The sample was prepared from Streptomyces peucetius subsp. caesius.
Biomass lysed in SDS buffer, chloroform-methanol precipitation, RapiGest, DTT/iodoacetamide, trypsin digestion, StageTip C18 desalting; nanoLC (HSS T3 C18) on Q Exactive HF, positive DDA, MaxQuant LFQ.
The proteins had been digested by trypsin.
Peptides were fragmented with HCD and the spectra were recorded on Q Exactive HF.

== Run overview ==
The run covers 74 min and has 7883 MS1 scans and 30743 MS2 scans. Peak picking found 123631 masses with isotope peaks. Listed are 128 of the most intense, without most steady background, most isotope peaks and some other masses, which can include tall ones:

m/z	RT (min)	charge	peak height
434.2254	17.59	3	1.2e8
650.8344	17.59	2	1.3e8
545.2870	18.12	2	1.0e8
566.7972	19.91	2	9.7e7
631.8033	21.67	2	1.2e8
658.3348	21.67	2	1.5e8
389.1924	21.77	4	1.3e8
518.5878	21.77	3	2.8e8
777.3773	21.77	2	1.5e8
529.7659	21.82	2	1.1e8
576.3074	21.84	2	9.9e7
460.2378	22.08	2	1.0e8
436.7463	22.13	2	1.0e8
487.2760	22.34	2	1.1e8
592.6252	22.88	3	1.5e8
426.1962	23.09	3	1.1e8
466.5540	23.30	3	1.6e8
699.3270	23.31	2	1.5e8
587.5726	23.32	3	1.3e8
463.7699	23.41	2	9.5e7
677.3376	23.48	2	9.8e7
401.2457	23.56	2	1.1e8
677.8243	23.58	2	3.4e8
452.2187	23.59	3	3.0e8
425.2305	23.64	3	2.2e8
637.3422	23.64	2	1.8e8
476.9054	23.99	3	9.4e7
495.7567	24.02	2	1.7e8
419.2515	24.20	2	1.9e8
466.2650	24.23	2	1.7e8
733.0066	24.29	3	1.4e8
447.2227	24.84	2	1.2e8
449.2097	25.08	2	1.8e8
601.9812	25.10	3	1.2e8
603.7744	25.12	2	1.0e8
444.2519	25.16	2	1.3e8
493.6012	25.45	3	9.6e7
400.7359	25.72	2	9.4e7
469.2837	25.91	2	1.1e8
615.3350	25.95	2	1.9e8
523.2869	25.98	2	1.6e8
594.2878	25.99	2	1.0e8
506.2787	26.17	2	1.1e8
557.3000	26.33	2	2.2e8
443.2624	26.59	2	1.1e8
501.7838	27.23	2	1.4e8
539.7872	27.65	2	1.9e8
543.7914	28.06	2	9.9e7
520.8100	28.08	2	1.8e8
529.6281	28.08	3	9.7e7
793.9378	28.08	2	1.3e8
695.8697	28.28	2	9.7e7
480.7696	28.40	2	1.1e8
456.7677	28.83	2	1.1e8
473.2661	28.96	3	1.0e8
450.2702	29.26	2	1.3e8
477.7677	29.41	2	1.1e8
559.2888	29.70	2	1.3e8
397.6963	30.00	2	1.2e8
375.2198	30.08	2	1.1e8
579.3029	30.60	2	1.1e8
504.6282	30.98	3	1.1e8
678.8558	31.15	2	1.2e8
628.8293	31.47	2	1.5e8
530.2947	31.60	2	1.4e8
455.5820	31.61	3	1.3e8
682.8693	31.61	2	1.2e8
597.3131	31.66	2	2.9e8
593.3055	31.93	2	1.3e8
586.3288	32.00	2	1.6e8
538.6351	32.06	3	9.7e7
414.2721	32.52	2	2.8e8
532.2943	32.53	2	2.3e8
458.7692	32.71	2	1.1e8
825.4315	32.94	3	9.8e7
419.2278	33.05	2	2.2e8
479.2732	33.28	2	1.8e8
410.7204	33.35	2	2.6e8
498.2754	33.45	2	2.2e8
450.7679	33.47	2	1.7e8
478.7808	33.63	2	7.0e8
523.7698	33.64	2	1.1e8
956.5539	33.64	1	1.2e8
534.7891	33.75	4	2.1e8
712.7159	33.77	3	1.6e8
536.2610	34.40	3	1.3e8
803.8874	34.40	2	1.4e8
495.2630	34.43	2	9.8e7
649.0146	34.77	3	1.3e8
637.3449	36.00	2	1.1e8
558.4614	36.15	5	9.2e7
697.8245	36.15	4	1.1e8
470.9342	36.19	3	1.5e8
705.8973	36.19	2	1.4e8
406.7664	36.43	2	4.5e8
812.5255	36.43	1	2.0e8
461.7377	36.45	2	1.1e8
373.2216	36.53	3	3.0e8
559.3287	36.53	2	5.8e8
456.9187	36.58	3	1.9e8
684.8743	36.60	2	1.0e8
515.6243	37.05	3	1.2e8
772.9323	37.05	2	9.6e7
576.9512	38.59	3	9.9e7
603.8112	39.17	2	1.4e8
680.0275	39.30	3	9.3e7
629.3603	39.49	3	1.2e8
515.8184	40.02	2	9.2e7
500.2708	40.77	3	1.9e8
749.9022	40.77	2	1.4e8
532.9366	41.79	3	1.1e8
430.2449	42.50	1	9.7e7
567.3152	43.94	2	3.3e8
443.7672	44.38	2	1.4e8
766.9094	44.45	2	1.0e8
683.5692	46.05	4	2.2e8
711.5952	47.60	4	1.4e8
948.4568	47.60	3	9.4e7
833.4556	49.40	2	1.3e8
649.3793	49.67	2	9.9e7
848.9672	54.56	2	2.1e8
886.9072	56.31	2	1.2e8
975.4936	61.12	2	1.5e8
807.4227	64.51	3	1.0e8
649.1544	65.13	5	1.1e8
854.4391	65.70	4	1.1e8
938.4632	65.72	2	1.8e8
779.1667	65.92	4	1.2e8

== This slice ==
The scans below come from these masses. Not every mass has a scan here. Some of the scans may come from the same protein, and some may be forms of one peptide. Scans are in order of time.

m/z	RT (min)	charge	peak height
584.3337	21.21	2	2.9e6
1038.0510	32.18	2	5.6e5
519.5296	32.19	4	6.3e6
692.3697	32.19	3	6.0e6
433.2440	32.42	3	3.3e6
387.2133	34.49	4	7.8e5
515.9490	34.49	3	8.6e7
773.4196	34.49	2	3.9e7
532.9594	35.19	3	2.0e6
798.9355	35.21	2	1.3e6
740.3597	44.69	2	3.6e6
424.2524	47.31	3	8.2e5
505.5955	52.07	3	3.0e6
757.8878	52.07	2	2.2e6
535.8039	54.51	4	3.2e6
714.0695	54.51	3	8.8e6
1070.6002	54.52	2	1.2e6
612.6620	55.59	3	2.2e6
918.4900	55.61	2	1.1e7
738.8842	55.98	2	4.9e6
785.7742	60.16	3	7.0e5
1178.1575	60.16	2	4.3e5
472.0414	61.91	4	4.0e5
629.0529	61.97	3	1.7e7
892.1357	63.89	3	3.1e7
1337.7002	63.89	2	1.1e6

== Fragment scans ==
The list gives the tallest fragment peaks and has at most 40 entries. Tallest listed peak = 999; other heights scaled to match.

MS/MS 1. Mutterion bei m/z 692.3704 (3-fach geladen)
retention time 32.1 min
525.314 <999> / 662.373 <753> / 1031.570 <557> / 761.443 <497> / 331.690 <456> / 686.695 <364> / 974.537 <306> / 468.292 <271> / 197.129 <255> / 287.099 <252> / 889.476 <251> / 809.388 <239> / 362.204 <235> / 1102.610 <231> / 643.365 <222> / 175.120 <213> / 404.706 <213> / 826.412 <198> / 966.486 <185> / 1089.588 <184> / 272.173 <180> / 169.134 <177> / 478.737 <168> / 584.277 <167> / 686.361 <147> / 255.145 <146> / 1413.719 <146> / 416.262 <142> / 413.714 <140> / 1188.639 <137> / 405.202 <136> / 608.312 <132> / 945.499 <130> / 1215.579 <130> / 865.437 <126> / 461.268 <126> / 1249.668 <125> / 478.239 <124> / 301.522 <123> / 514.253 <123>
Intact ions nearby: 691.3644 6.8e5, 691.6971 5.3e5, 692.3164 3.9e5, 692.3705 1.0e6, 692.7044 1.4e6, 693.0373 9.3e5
Peaks accounted for: 175.120 (y1), 272.173 (y2), 468.292 (y4), 525.314 (y5), 662.373 (y6), 331.690 (y6++), 761.443 (y7), 974.537 (y10), 1031.570 (y11), 1102.610 (y12), 1249.668 (y13), 945.499 (y19++), 826.412 (b8), 413.714 (b8++), 1215.579 (b13), 1413.719 (b15), 255.145 (y2-NH3), 584.277 (b6-NH3), 809.388 (b8-NH3), 404.706 (b8-H2O++), 405.202 (b8-NH3++), 478.239 (b9-H2O++), 478.737 (b9-NH3++), 514.253 (b10-NH3++), 686.361 (parent-H2O+++), 686.695 (parent-NH3+++), 169.134 (PV-CO internal), 197.129 (PV internal)
Sequences that fit:
1. QGSTRAPQFAGGGVVHGPVPR (confidence 99%)

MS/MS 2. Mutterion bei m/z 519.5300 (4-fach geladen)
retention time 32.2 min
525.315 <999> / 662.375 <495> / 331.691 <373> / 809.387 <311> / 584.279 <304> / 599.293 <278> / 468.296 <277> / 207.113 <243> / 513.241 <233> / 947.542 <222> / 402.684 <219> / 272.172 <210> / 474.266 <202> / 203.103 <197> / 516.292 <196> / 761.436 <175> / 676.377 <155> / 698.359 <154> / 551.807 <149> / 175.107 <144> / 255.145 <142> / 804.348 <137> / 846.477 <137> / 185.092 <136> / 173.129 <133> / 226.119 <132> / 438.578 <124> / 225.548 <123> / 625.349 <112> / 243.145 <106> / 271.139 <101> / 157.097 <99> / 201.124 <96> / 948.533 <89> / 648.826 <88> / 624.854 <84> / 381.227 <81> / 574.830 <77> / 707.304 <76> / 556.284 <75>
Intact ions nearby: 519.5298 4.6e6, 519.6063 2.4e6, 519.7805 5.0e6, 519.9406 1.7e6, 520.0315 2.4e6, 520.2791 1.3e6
Same neutral mass as scan 1, at another charge and at about the same time. Shared peaks include scan 1's y2, y4, y5, y6 and y6++.
Peaks accounted for: 272.172 (y2), 468.296 (y4), 525.315 (y5), 662.375 (y6), 331.691 (y6++), 381.227 (y7++), 516.292 (y11++), 551.807 (y12++), 625.349 (y13++), 698.359 (b7), 255.145 (y2-NH3), 513.241 (b5-NH3), 584.279 (b6-NH3), 809.387 (b8-NH3), 599.293 (b13-H2O++), 648.826 (b14-H2O++), 157.097 (GV internal), 226.119 (PQ internal), 271.139 (GGGV internal)
Sequences that fit:
1. QGSTRAPQFAGGGVVHGPVPR (confidence 90%)

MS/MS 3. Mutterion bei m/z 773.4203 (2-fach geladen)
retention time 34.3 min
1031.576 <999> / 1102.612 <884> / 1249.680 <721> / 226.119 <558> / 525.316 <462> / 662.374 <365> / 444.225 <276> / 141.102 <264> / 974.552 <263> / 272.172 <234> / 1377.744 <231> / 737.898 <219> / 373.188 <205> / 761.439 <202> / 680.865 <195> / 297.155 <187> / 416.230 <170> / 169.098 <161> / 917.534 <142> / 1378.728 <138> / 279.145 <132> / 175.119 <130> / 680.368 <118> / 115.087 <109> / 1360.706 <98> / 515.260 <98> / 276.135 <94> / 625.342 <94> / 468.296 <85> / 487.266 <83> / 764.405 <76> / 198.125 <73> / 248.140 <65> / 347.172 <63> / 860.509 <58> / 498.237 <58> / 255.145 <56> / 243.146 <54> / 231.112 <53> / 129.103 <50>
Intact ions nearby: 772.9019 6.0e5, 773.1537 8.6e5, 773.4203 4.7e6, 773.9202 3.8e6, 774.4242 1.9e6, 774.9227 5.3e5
Relative to scan 1, this peptide measures about 529.26 Da lighter. Recurring here: scan 1's y4, y5, y6, y7, y10, y11, y12 and y13. Shifted by that mass: scan 1's b8 to 297.155 (b3 here).
Peaks accounted for: 175.119 (y1), 272.172 (y2), 468.296 (y4), 525.316 (y5), 662.374 (y6), 761.439 (y7), 860.509 (y8), 917.534 (y9), 974.552 (y10), 1031.576 (y11), 1102.612 (y12), 1249.680 (y13), 625.342 (y13++), 1377.744 (y14), 737.898 (y15++), 169.098 (b2), 297.155 (b3), 444.225 (b4), 515.260 (b5), 255.145 (y2-NH3), 1360.706 (y14-NH3), 680.865 (y14-NH3++), 279.145 (b3-H2O), 498.237 (b5-NH3), 141.102 (a2), 416.230 (a4), 487.266 (a5), 764.405 (parent-H2O++), 198.125 (PQ-CO internal), 226.119 (PQ internal), 248.140 (QF-CO internal), 276.135 (QF internal), 347.172 (QFA internal), 373.188 (PQF internal)
Sequences that fit:
1. APQFAGGGVVHGPVPR (confidence 99%)

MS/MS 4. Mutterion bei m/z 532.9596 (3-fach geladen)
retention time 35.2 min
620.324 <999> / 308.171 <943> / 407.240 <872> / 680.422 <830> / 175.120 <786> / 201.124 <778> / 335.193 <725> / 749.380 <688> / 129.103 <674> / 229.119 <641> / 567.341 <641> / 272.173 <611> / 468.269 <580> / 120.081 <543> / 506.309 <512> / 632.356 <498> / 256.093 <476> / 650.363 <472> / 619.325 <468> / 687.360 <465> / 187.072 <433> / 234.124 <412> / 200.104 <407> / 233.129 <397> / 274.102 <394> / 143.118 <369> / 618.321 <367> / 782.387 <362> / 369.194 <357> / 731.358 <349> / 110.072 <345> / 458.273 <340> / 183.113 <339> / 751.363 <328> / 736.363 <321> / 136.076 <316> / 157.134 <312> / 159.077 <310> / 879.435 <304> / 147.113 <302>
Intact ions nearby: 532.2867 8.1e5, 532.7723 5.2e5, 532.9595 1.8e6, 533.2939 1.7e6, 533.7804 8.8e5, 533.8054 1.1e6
Peaks accounted for: 147.113 (y1), 335.193 (y3), 620.324 (y6), 308.171 (b2), 407.240 (b3), 506.309 (b4), 650.363 (b6), 129.103 (y1-H2O), 731.358 (y7-H2O), 632.356 (b6-H2O), 143.118 (a1), 110.072 (imm H)
Sequences that fit:
1. (cam)-IHVVSGVVEGEVSTK (confidence 65%)
2. IH(cam)VVSGVVEGEVSTK (confidence 5%)

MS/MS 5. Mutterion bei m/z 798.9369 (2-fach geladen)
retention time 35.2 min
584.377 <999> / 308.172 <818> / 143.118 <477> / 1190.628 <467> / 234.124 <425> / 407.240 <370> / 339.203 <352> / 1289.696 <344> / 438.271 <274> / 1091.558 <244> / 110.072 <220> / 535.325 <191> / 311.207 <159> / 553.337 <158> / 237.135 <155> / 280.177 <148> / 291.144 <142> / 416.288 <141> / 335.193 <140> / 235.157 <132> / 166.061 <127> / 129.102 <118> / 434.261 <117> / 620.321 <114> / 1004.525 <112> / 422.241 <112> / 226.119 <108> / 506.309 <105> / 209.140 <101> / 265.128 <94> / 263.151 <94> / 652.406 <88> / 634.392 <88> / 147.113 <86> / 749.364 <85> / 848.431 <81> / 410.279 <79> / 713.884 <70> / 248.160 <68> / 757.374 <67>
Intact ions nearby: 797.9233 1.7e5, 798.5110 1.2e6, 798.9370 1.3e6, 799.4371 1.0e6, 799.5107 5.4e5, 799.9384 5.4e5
Peaks accounted for: 147.113 (y1), 248.160 (y2), 335.193 (y3), 434.261 (y4), 620.321 (y6), 749.364 (y7), 848.431 (y8), 1004.525 (y10), 1091.558 (y11), 1190.628 (y12), 1289.696 (y13), 713.884 (y14++), 308.172 (b2), 407.240 (b3), 506.309 (b4), 129.102 (y1-H2O), 143.118 (a1), 280.177 (a2), 209.140 (HV-CO internal), 237.135 (HV internal), 110.072 (imm H)
Sequences that fit:
1. (cam)-IHVVSGVVEGEVSTK (confidence 80%)
2. IH(cam)VVSGVVEGEVSTK (confidence 5%)

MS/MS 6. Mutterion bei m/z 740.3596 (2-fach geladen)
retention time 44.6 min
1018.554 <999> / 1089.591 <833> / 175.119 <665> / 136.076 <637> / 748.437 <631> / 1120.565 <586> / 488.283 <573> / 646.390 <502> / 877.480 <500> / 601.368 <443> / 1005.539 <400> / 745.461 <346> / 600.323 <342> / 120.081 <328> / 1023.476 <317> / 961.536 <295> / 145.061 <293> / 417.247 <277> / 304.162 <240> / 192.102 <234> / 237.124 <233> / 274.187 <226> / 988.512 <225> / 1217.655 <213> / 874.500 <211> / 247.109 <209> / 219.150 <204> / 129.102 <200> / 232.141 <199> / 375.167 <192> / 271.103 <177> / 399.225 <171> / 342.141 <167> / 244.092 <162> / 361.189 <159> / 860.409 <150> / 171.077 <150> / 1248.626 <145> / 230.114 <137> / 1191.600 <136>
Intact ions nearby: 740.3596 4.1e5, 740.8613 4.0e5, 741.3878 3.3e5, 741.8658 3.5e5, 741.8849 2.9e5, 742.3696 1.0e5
Peaks accounted for: 175.119 (y1), 304.162 (y2), 417.247 (y3), 488.283 (y4), 601.368 (y5), 748.437 (y6), 877.480 (y7), 1005.539 (y8), 1120.565 (y9), 1191.600 (y10), 1248.626 (y11), 145.061 (b2), 988.512 (y8-NH3), 271.103 (b4-H2O), 342.141 (b5-H2O), 244.092 (DQ internal), 120.081 (imm F)
Sequences that fit:
1. SGSGADQEFLALER (confidence 99%)

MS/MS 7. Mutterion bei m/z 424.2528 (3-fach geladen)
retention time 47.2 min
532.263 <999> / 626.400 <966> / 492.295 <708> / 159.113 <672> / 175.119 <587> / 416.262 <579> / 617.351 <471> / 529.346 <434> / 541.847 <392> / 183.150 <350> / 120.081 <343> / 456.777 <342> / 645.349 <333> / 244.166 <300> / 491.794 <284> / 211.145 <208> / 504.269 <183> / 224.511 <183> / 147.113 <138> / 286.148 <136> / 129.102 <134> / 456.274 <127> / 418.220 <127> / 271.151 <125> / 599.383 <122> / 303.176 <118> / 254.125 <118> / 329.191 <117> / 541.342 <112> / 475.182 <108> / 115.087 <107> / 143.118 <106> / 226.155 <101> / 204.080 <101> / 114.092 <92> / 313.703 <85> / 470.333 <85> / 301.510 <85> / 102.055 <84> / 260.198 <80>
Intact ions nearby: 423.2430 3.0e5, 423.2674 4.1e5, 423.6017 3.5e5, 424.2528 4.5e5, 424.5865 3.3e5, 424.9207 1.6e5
Peaks accounted for: nothing assigned
Sequences that fit: no reliable match

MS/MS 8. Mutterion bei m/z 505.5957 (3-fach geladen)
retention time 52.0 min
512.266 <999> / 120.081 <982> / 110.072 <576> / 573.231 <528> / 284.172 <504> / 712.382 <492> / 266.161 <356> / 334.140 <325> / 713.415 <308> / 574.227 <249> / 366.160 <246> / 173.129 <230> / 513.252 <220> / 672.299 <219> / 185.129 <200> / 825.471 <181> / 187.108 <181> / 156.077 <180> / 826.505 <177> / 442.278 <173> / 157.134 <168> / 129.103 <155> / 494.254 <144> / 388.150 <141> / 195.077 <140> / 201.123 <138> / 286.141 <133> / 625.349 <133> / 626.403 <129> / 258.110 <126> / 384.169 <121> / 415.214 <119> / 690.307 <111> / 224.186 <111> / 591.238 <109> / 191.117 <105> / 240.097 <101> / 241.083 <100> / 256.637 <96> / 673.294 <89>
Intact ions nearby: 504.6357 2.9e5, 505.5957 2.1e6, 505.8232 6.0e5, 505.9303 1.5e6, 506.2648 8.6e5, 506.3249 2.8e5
Peaks accounted for: 284.172 (y2), 415.214 (y3), 512.266 (y4), 256.637 (y4++), 625.349 (y5), 712.382 (y6), 825.471 (y7), 258.110 (b2), 591.238 (b5), 690.307 (b6), 129.103 (y1-H2O), 266.161 (y2-H2O), 494.254 (y4-H2O), 240.097 (b2-H2O), 241.083 (b2-NH3), 388.150 (b3-NH3), 573.231 (b5-H2O), 672.299 (b6-H2O), 173.129 (LS-CO internal), 201.123 (LS internal), 286.141 (ADV internal), 334.140 (FAD internal), 366.160 (PMH internal), 110.072 (imm H), 120.081 (imm F)
Sequences that fit:
1. QEFADVLSLPMHK (confidence 99%)

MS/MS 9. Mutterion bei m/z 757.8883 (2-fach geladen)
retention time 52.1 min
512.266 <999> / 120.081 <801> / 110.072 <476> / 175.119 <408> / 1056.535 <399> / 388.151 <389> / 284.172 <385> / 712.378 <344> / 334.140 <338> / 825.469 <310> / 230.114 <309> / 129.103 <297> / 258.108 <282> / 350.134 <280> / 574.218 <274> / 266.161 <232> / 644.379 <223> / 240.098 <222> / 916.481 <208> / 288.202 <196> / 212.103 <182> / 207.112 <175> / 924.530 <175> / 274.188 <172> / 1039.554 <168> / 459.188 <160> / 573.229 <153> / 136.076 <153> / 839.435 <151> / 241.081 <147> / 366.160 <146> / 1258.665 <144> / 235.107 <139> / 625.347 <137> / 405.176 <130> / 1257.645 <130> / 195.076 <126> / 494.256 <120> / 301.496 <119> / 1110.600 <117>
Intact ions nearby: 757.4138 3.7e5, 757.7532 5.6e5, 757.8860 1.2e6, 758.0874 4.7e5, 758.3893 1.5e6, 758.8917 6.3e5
The same neutral mass as scan 8, in a different charge state and at about the same time. Shared peaks include scan 8's b2, y2, y4, y5, y6 and y7.
Peaks accounted for: 284.172 (y2), 512.266 (y4), 625.347 (y5), 712.378 (y6), 825.469 (y7), 924.530 (y8), 1039.554 (y9), 1110.600 (y10), 1257.645 (y11), 258.108 (b2), 405.176 (b3), 129.103 (y1-H2O), 266.161 (y2-H2O), 494.256 (y4-H2O), 240.098 (b2-H2O), 241.081 (b2-NH3), 388.151 (b3-NH3), 459.188 (b4-NH3), 573.229 (b5-H2O), 574.218 (b5-NH3), 230.114 (a2), 334.140 (FAD internal), 366.160 (PMH internal), 110.072 (imm H), 120.081 (imm F)
Sequences that fit:
1. QEFADVLSLPMHK (confidence 99%)

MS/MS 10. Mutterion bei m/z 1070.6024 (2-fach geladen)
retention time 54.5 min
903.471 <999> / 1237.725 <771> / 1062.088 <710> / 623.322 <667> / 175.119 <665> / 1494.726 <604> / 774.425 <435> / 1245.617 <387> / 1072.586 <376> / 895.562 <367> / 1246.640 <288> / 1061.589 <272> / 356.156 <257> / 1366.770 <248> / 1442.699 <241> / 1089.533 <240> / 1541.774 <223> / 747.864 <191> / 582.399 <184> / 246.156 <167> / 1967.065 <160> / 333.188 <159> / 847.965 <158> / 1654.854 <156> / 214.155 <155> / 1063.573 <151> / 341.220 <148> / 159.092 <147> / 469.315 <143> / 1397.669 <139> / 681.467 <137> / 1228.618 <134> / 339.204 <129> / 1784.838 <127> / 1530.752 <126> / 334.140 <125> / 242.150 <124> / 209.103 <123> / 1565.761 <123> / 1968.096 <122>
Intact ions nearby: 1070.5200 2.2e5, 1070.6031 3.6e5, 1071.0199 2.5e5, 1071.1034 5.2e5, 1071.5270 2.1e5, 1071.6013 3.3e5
Peaks accounted for: 175.119 (y1), 246.156 (y2), 333.188 (y3), 774.425 (y7), 903.471 (y8), 1089.533 (y10), 623.322 (y11++), 469.315 (b4), 582.399 (b5), 681.467 (b6), 895.562 (b8), 1237.725 (b11), 1366.770 (b12), 847.965 (b15++), 1228.618 (y11-NH3), 1442.699 (y13-NH3), 1541.774 (y14-NH3), 1654.854 (y15-NH3), 339.204 (b3-NH3), 1061.589 (parent-H2O++), 1062.088 (parent-NH3++), 341.220 (NLL internal), 159.092 (imm W)
Sequences that fit:
1. KNLLLVVDRADEAAWLSAR (confidence 99%)

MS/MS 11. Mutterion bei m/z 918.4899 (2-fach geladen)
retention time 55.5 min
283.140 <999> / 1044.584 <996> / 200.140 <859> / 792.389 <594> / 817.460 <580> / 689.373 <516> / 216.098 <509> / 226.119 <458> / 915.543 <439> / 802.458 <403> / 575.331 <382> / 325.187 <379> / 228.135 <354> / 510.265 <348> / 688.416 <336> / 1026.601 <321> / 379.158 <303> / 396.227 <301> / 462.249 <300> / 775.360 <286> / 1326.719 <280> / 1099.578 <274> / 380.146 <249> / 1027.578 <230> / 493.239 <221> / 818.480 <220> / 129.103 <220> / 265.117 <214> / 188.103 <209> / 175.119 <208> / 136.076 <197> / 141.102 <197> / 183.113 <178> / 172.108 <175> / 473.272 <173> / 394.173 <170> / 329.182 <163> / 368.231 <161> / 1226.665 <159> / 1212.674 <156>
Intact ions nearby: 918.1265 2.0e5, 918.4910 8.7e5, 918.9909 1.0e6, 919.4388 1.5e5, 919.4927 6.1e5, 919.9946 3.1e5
Peaks accounted for: 792.389 (y7), 228.135 (b2), 325.187 (b3), 689.373 (b6), 802.458 (b7), 915.543 (b8), 1044.584 (b9), 1326.719 (b12), 265.117 (y2-H2O), 379.158 (y3-H2O), 380.146 (y3-NH3), 775.360 (y7-NH3), 200.140 (a2), 188.103 (NT-CO internal), 216.098 (NT internal), 226.119 (PQ internal), 283.140 (PGQ internal), 329.182 (LNT internal), 396.227 (PGQL internal), 462.249 (PQVH internal), 510.265 (PGQLN internal), 575.331 (PQVHI internal), 688.416 (PQVHIL internal), 136.076 (imm Y)
Sequences that fit:
1. NLPQVHILEPGQLNTY (confidence 90%)

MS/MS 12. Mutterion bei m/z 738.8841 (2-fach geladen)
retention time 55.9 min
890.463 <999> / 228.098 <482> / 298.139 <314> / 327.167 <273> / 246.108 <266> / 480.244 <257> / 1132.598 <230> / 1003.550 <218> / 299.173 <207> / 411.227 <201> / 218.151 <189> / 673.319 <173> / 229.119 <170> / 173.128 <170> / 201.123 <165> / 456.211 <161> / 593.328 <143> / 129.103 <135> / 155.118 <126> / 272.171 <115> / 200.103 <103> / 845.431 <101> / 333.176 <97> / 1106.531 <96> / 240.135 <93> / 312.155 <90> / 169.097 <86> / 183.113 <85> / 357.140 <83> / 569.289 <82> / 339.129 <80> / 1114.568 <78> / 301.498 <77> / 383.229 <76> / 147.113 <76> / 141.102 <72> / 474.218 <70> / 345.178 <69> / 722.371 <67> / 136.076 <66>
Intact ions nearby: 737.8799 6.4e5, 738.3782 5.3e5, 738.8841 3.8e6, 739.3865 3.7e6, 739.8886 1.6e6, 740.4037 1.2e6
Peaks accounted for: 147.113 (y1), 218.151 (y2), 333.176 (y3), 480.244 (y4), 593.328 (y5), 722.371 (y6), 890.463 (y8), 1003.550 (y9), 1132.598 (y10), 246.108 (b3), 345.178 (b4), 474.218 (b5), 129.103 (y1-H2O), 201.123 (y2-NH3), 1114.568 (y10-H2O), 228.098 (b3-H2O), 327.167 (b4-H2O), 456.211 (b5-H2O), 569.289 (b6-H2O), 141.102 (PA-CO internal), 169.097 (PA internal), 229.119 (VE internal), 298.139 (PAE internal), 673.319 (PAEIFD internal)
Sequences that fit:
1. SGTVELPAEIFDAK (confidence 99%)

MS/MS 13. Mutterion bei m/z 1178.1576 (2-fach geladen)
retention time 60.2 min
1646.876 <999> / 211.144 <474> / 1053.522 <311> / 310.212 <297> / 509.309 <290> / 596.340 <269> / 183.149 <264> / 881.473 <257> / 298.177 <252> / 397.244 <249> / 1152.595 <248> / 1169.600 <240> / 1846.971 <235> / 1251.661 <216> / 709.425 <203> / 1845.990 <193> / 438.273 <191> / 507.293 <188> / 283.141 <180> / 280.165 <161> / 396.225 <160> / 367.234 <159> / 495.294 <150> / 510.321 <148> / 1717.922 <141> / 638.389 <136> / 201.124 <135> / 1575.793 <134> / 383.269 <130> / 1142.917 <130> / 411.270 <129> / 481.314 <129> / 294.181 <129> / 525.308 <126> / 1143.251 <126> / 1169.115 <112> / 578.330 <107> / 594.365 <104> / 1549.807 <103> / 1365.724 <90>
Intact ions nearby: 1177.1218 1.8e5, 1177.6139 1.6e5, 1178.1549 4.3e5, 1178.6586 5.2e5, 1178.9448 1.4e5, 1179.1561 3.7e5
Peaks accounted for: 294.181 (y2), 507.293 (y4), 881.473 (y8), 1053.522 (y10), 1152.595 (y11), 1251.661 (y12), 1646.876 (y16), 1717.922 (y17), 201.124 (b2), 298.177 (b3), 638.389 (b7), 709.425 (b8), 280.165 (b3-H2O), 183.149 (PL-CO internal), 211.144 (PL internal), 283.141 (PGQ internal), 310.212 (PLV internal), 367.234 (PLVG internal), 396.225 (PGQI internal), 397.244 (SPLV internal), 438.273 (PLVGA internal), 495.294 (PGQIV internal), 509.309 (PLVGAA internal), 594.365 (PGQIVV internal)
Sequences that fit:
1. ISPLVGAAPGQIVVGDSTSVNVFK (confidence 99%)

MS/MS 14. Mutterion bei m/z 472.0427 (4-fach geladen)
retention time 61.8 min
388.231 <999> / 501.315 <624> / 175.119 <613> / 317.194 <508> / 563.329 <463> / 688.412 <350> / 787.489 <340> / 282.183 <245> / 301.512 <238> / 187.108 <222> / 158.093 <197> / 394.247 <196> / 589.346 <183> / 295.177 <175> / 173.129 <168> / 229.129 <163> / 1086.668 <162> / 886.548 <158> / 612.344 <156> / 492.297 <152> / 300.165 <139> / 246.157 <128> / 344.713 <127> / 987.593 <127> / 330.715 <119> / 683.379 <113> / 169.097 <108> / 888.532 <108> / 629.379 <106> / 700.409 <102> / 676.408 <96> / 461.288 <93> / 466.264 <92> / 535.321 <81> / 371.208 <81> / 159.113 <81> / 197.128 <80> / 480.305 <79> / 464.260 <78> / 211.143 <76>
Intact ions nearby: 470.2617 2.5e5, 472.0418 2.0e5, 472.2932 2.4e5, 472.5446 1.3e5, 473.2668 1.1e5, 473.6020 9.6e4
Peaks accounted for: 175.119 (y1), 246.157 (y2), 317.194 (y3), 388.231 (y4), 501.315 (y5), 629.379 (y6), 700.409 (y7), 688.412 (y13++), 187.108 (b2), 888.532 (b8), 987.593 (b9), 1086.668 (b10), 158.093 (y1-NH3), 229.129 (y2-NH3), 300.165 (y3-NH3), 371.208 (y4-NH3), 612.344 (y6-NH3), 683.379 (y7-NH3), 169.097 (b2-H2O), 282.183 (b3-H2O), 535.321 (b10-NH3++), 159.113 (a2), 211.143 (IP internal), 461.288 (PLIH internal), 464.260 (HQVV internal), 492.297 (LIHQ internal), 589.346 (PLIHQ internal)
Sequences that fit:
1. VSIPLIHQVVVAQLAAAR (confidence 99%)

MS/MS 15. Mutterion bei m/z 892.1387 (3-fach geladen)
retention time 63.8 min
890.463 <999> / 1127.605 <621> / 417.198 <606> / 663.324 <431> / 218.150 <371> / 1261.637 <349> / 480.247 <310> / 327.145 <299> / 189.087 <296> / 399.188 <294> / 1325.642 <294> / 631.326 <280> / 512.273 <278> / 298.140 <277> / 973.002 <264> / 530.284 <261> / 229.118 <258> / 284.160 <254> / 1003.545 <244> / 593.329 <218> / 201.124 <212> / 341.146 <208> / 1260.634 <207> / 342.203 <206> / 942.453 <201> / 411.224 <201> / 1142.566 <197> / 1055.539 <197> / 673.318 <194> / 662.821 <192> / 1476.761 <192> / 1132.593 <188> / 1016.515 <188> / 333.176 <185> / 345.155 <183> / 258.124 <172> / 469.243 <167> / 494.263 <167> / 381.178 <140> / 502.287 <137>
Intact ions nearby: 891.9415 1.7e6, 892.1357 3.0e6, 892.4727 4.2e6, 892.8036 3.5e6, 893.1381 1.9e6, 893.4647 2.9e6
Against scan 12, the neutral mass is about 1197.64 Da heavier. Shared peaks include that scan's y2, y3, y4, y5, y8, y9 and y10.
Peaks accounted for: 218.150 (y2), 333.176 (y3), 480.247 (y4), 593.329 (y5), 890.463 (y8), 1003.545 (y9), 1132.593 (y10), 1476.761 (y14), 973.002 (y19++), 1016.515 (y20++), 189.087 (b2), 417.198 (b4), 530.284 (b5), 201.124 (y2-NH3), 284.160 (b3-H2O), 399.188 (b4-H2O), 512.273 (b5-H2O), 502.287 (a5), 229.118 (ID internal), 298.140 (PAE internal), 341.146 (PAGD internal), 342.203 (IDI internal), 411.224 (ELPA internal), 469.243 (PAGDK internal), 673.318 (PAEIFD internal)
Sequences that fit:
1. STIDILSPAGDKSGTVELPAEIFDAK (confidence 99%)

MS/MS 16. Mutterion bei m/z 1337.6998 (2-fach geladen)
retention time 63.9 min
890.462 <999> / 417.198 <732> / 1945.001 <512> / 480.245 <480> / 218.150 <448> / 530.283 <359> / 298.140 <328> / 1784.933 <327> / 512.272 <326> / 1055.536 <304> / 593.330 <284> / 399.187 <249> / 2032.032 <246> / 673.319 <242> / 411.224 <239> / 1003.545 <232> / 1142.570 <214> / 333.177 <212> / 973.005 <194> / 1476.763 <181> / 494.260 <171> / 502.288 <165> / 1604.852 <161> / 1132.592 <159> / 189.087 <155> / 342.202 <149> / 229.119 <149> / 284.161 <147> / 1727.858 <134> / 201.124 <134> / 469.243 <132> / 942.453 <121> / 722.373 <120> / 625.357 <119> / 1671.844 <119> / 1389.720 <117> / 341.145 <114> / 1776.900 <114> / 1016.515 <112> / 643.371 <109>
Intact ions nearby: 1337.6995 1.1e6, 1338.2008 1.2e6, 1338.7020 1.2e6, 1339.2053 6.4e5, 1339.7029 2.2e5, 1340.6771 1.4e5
The same neutral mass as scan 15, in a different charge state and at about the same time. Shared peaks include that scan's y4, y5, y8, y9, y10, y14, y19++ and y20++.
Peaks accounted for: 218.150 (y2), 333.177 (y3), 480.245 (y4), 593.330 (y5), 722.373 (y6), 890.462 (y8), 1003.545 (y9), 1132.592 (y10), 1389.720 (y13), 1476.763 (y14), 1604.852 (y15), 1776.900 (y17), 1945.001 (y19), 973.005 (y19++), 2032.032 (y20), 1016.515 (y20++), 189.087 (b2), 417.198 (b4), 530.283 (b5), 643.371 (b6), 1671.844 (b17), 1784.933 (b18), 201.124 (y2-NH3), 284.161 (b3-H2O), 399.187 (b4-H2O), 512.272 (b5-H2O), 625.357 (b6-H2O), 502.288 (a5), 229.119 (ID internal), 298.140 (PAE internal), 341.145 (PAGD internal), 342.202 (IDI internal), 411.224 (ELPA internal), 469.243 (PAGDK internal), 673.319 (PAEIFD internal)
Sequences that fit:
1. STIDILSPAGDKSGTVELPAEIFDAK (confidence 99%)

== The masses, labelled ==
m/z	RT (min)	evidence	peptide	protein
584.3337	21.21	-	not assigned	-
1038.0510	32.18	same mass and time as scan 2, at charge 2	QGSTRAPQFAGGGVVHGPVPR	rplD
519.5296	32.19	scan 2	QGSTRAPQFAGGGVVHGPVPR	rplD
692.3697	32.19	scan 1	QGSTRAPQFAGGGVVHGPVPR	rplD
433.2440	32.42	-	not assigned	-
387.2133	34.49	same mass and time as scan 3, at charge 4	APQFAGGGVVHGPVPR	rplD
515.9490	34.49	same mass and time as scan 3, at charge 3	APQFAGGGVVHGPVPR	rplD
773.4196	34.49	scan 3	APQFAGGGVVHGPVPR	rplD
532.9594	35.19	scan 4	(cam)-IHVVSGVVEGEVSTK (uncertain)	rplD, if the peptide is right
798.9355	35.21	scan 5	(cam)-IHVVSGVVEGEVSTK (site uncertain)	rplD
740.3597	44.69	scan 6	SGSGADQEFLALER	-
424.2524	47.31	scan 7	not assigned	-
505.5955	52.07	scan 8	QEFADVLSLPMHK	-
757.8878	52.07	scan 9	QEFADVLSLPMHK	-
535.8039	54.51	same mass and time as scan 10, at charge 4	KNLLLVVDRADEAAWLSAR	rplD
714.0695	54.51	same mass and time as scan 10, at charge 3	KNLLLVVDRADEAAWLSAR	rplD
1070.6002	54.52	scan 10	KNLLLVVDRADEAAWLSAR	rplD
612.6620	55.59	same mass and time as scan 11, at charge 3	NLPQVHILEPGQLNTY	rplD
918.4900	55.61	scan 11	NLPQVHILEPGQLNTY	rplD
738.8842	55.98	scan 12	SGTVELPAEIFDAK	rplD
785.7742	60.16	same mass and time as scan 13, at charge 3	ISPLVGAAPGQIVVGDSTSVNVFK	-
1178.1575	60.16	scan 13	ISPLVGAAPGQIVVGDSTSVNVFK	-
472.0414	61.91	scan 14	VSIPLIHQVVVAQLAAAR	rplD
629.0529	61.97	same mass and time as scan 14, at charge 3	VSIPLIHQVVVAQLAAAR	rplD
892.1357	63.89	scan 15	STIDILSPAGDKSGTVELPAEIFDAK	rplD
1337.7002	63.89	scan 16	STIDILSPAGDKSGTVELPAEIFDAK	rplD

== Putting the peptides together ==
- Scans 1, 2, 3, 5, 10, 11, 12, 14, 15 and 16: 8 peptides of Large ribosomal subunit protein uL4 (rplD, A0ABY6IA68). These scans cover residues 2-45, 75-95, 123-137 and 150-184 of its 216 residues. Scan 4 may belong here too.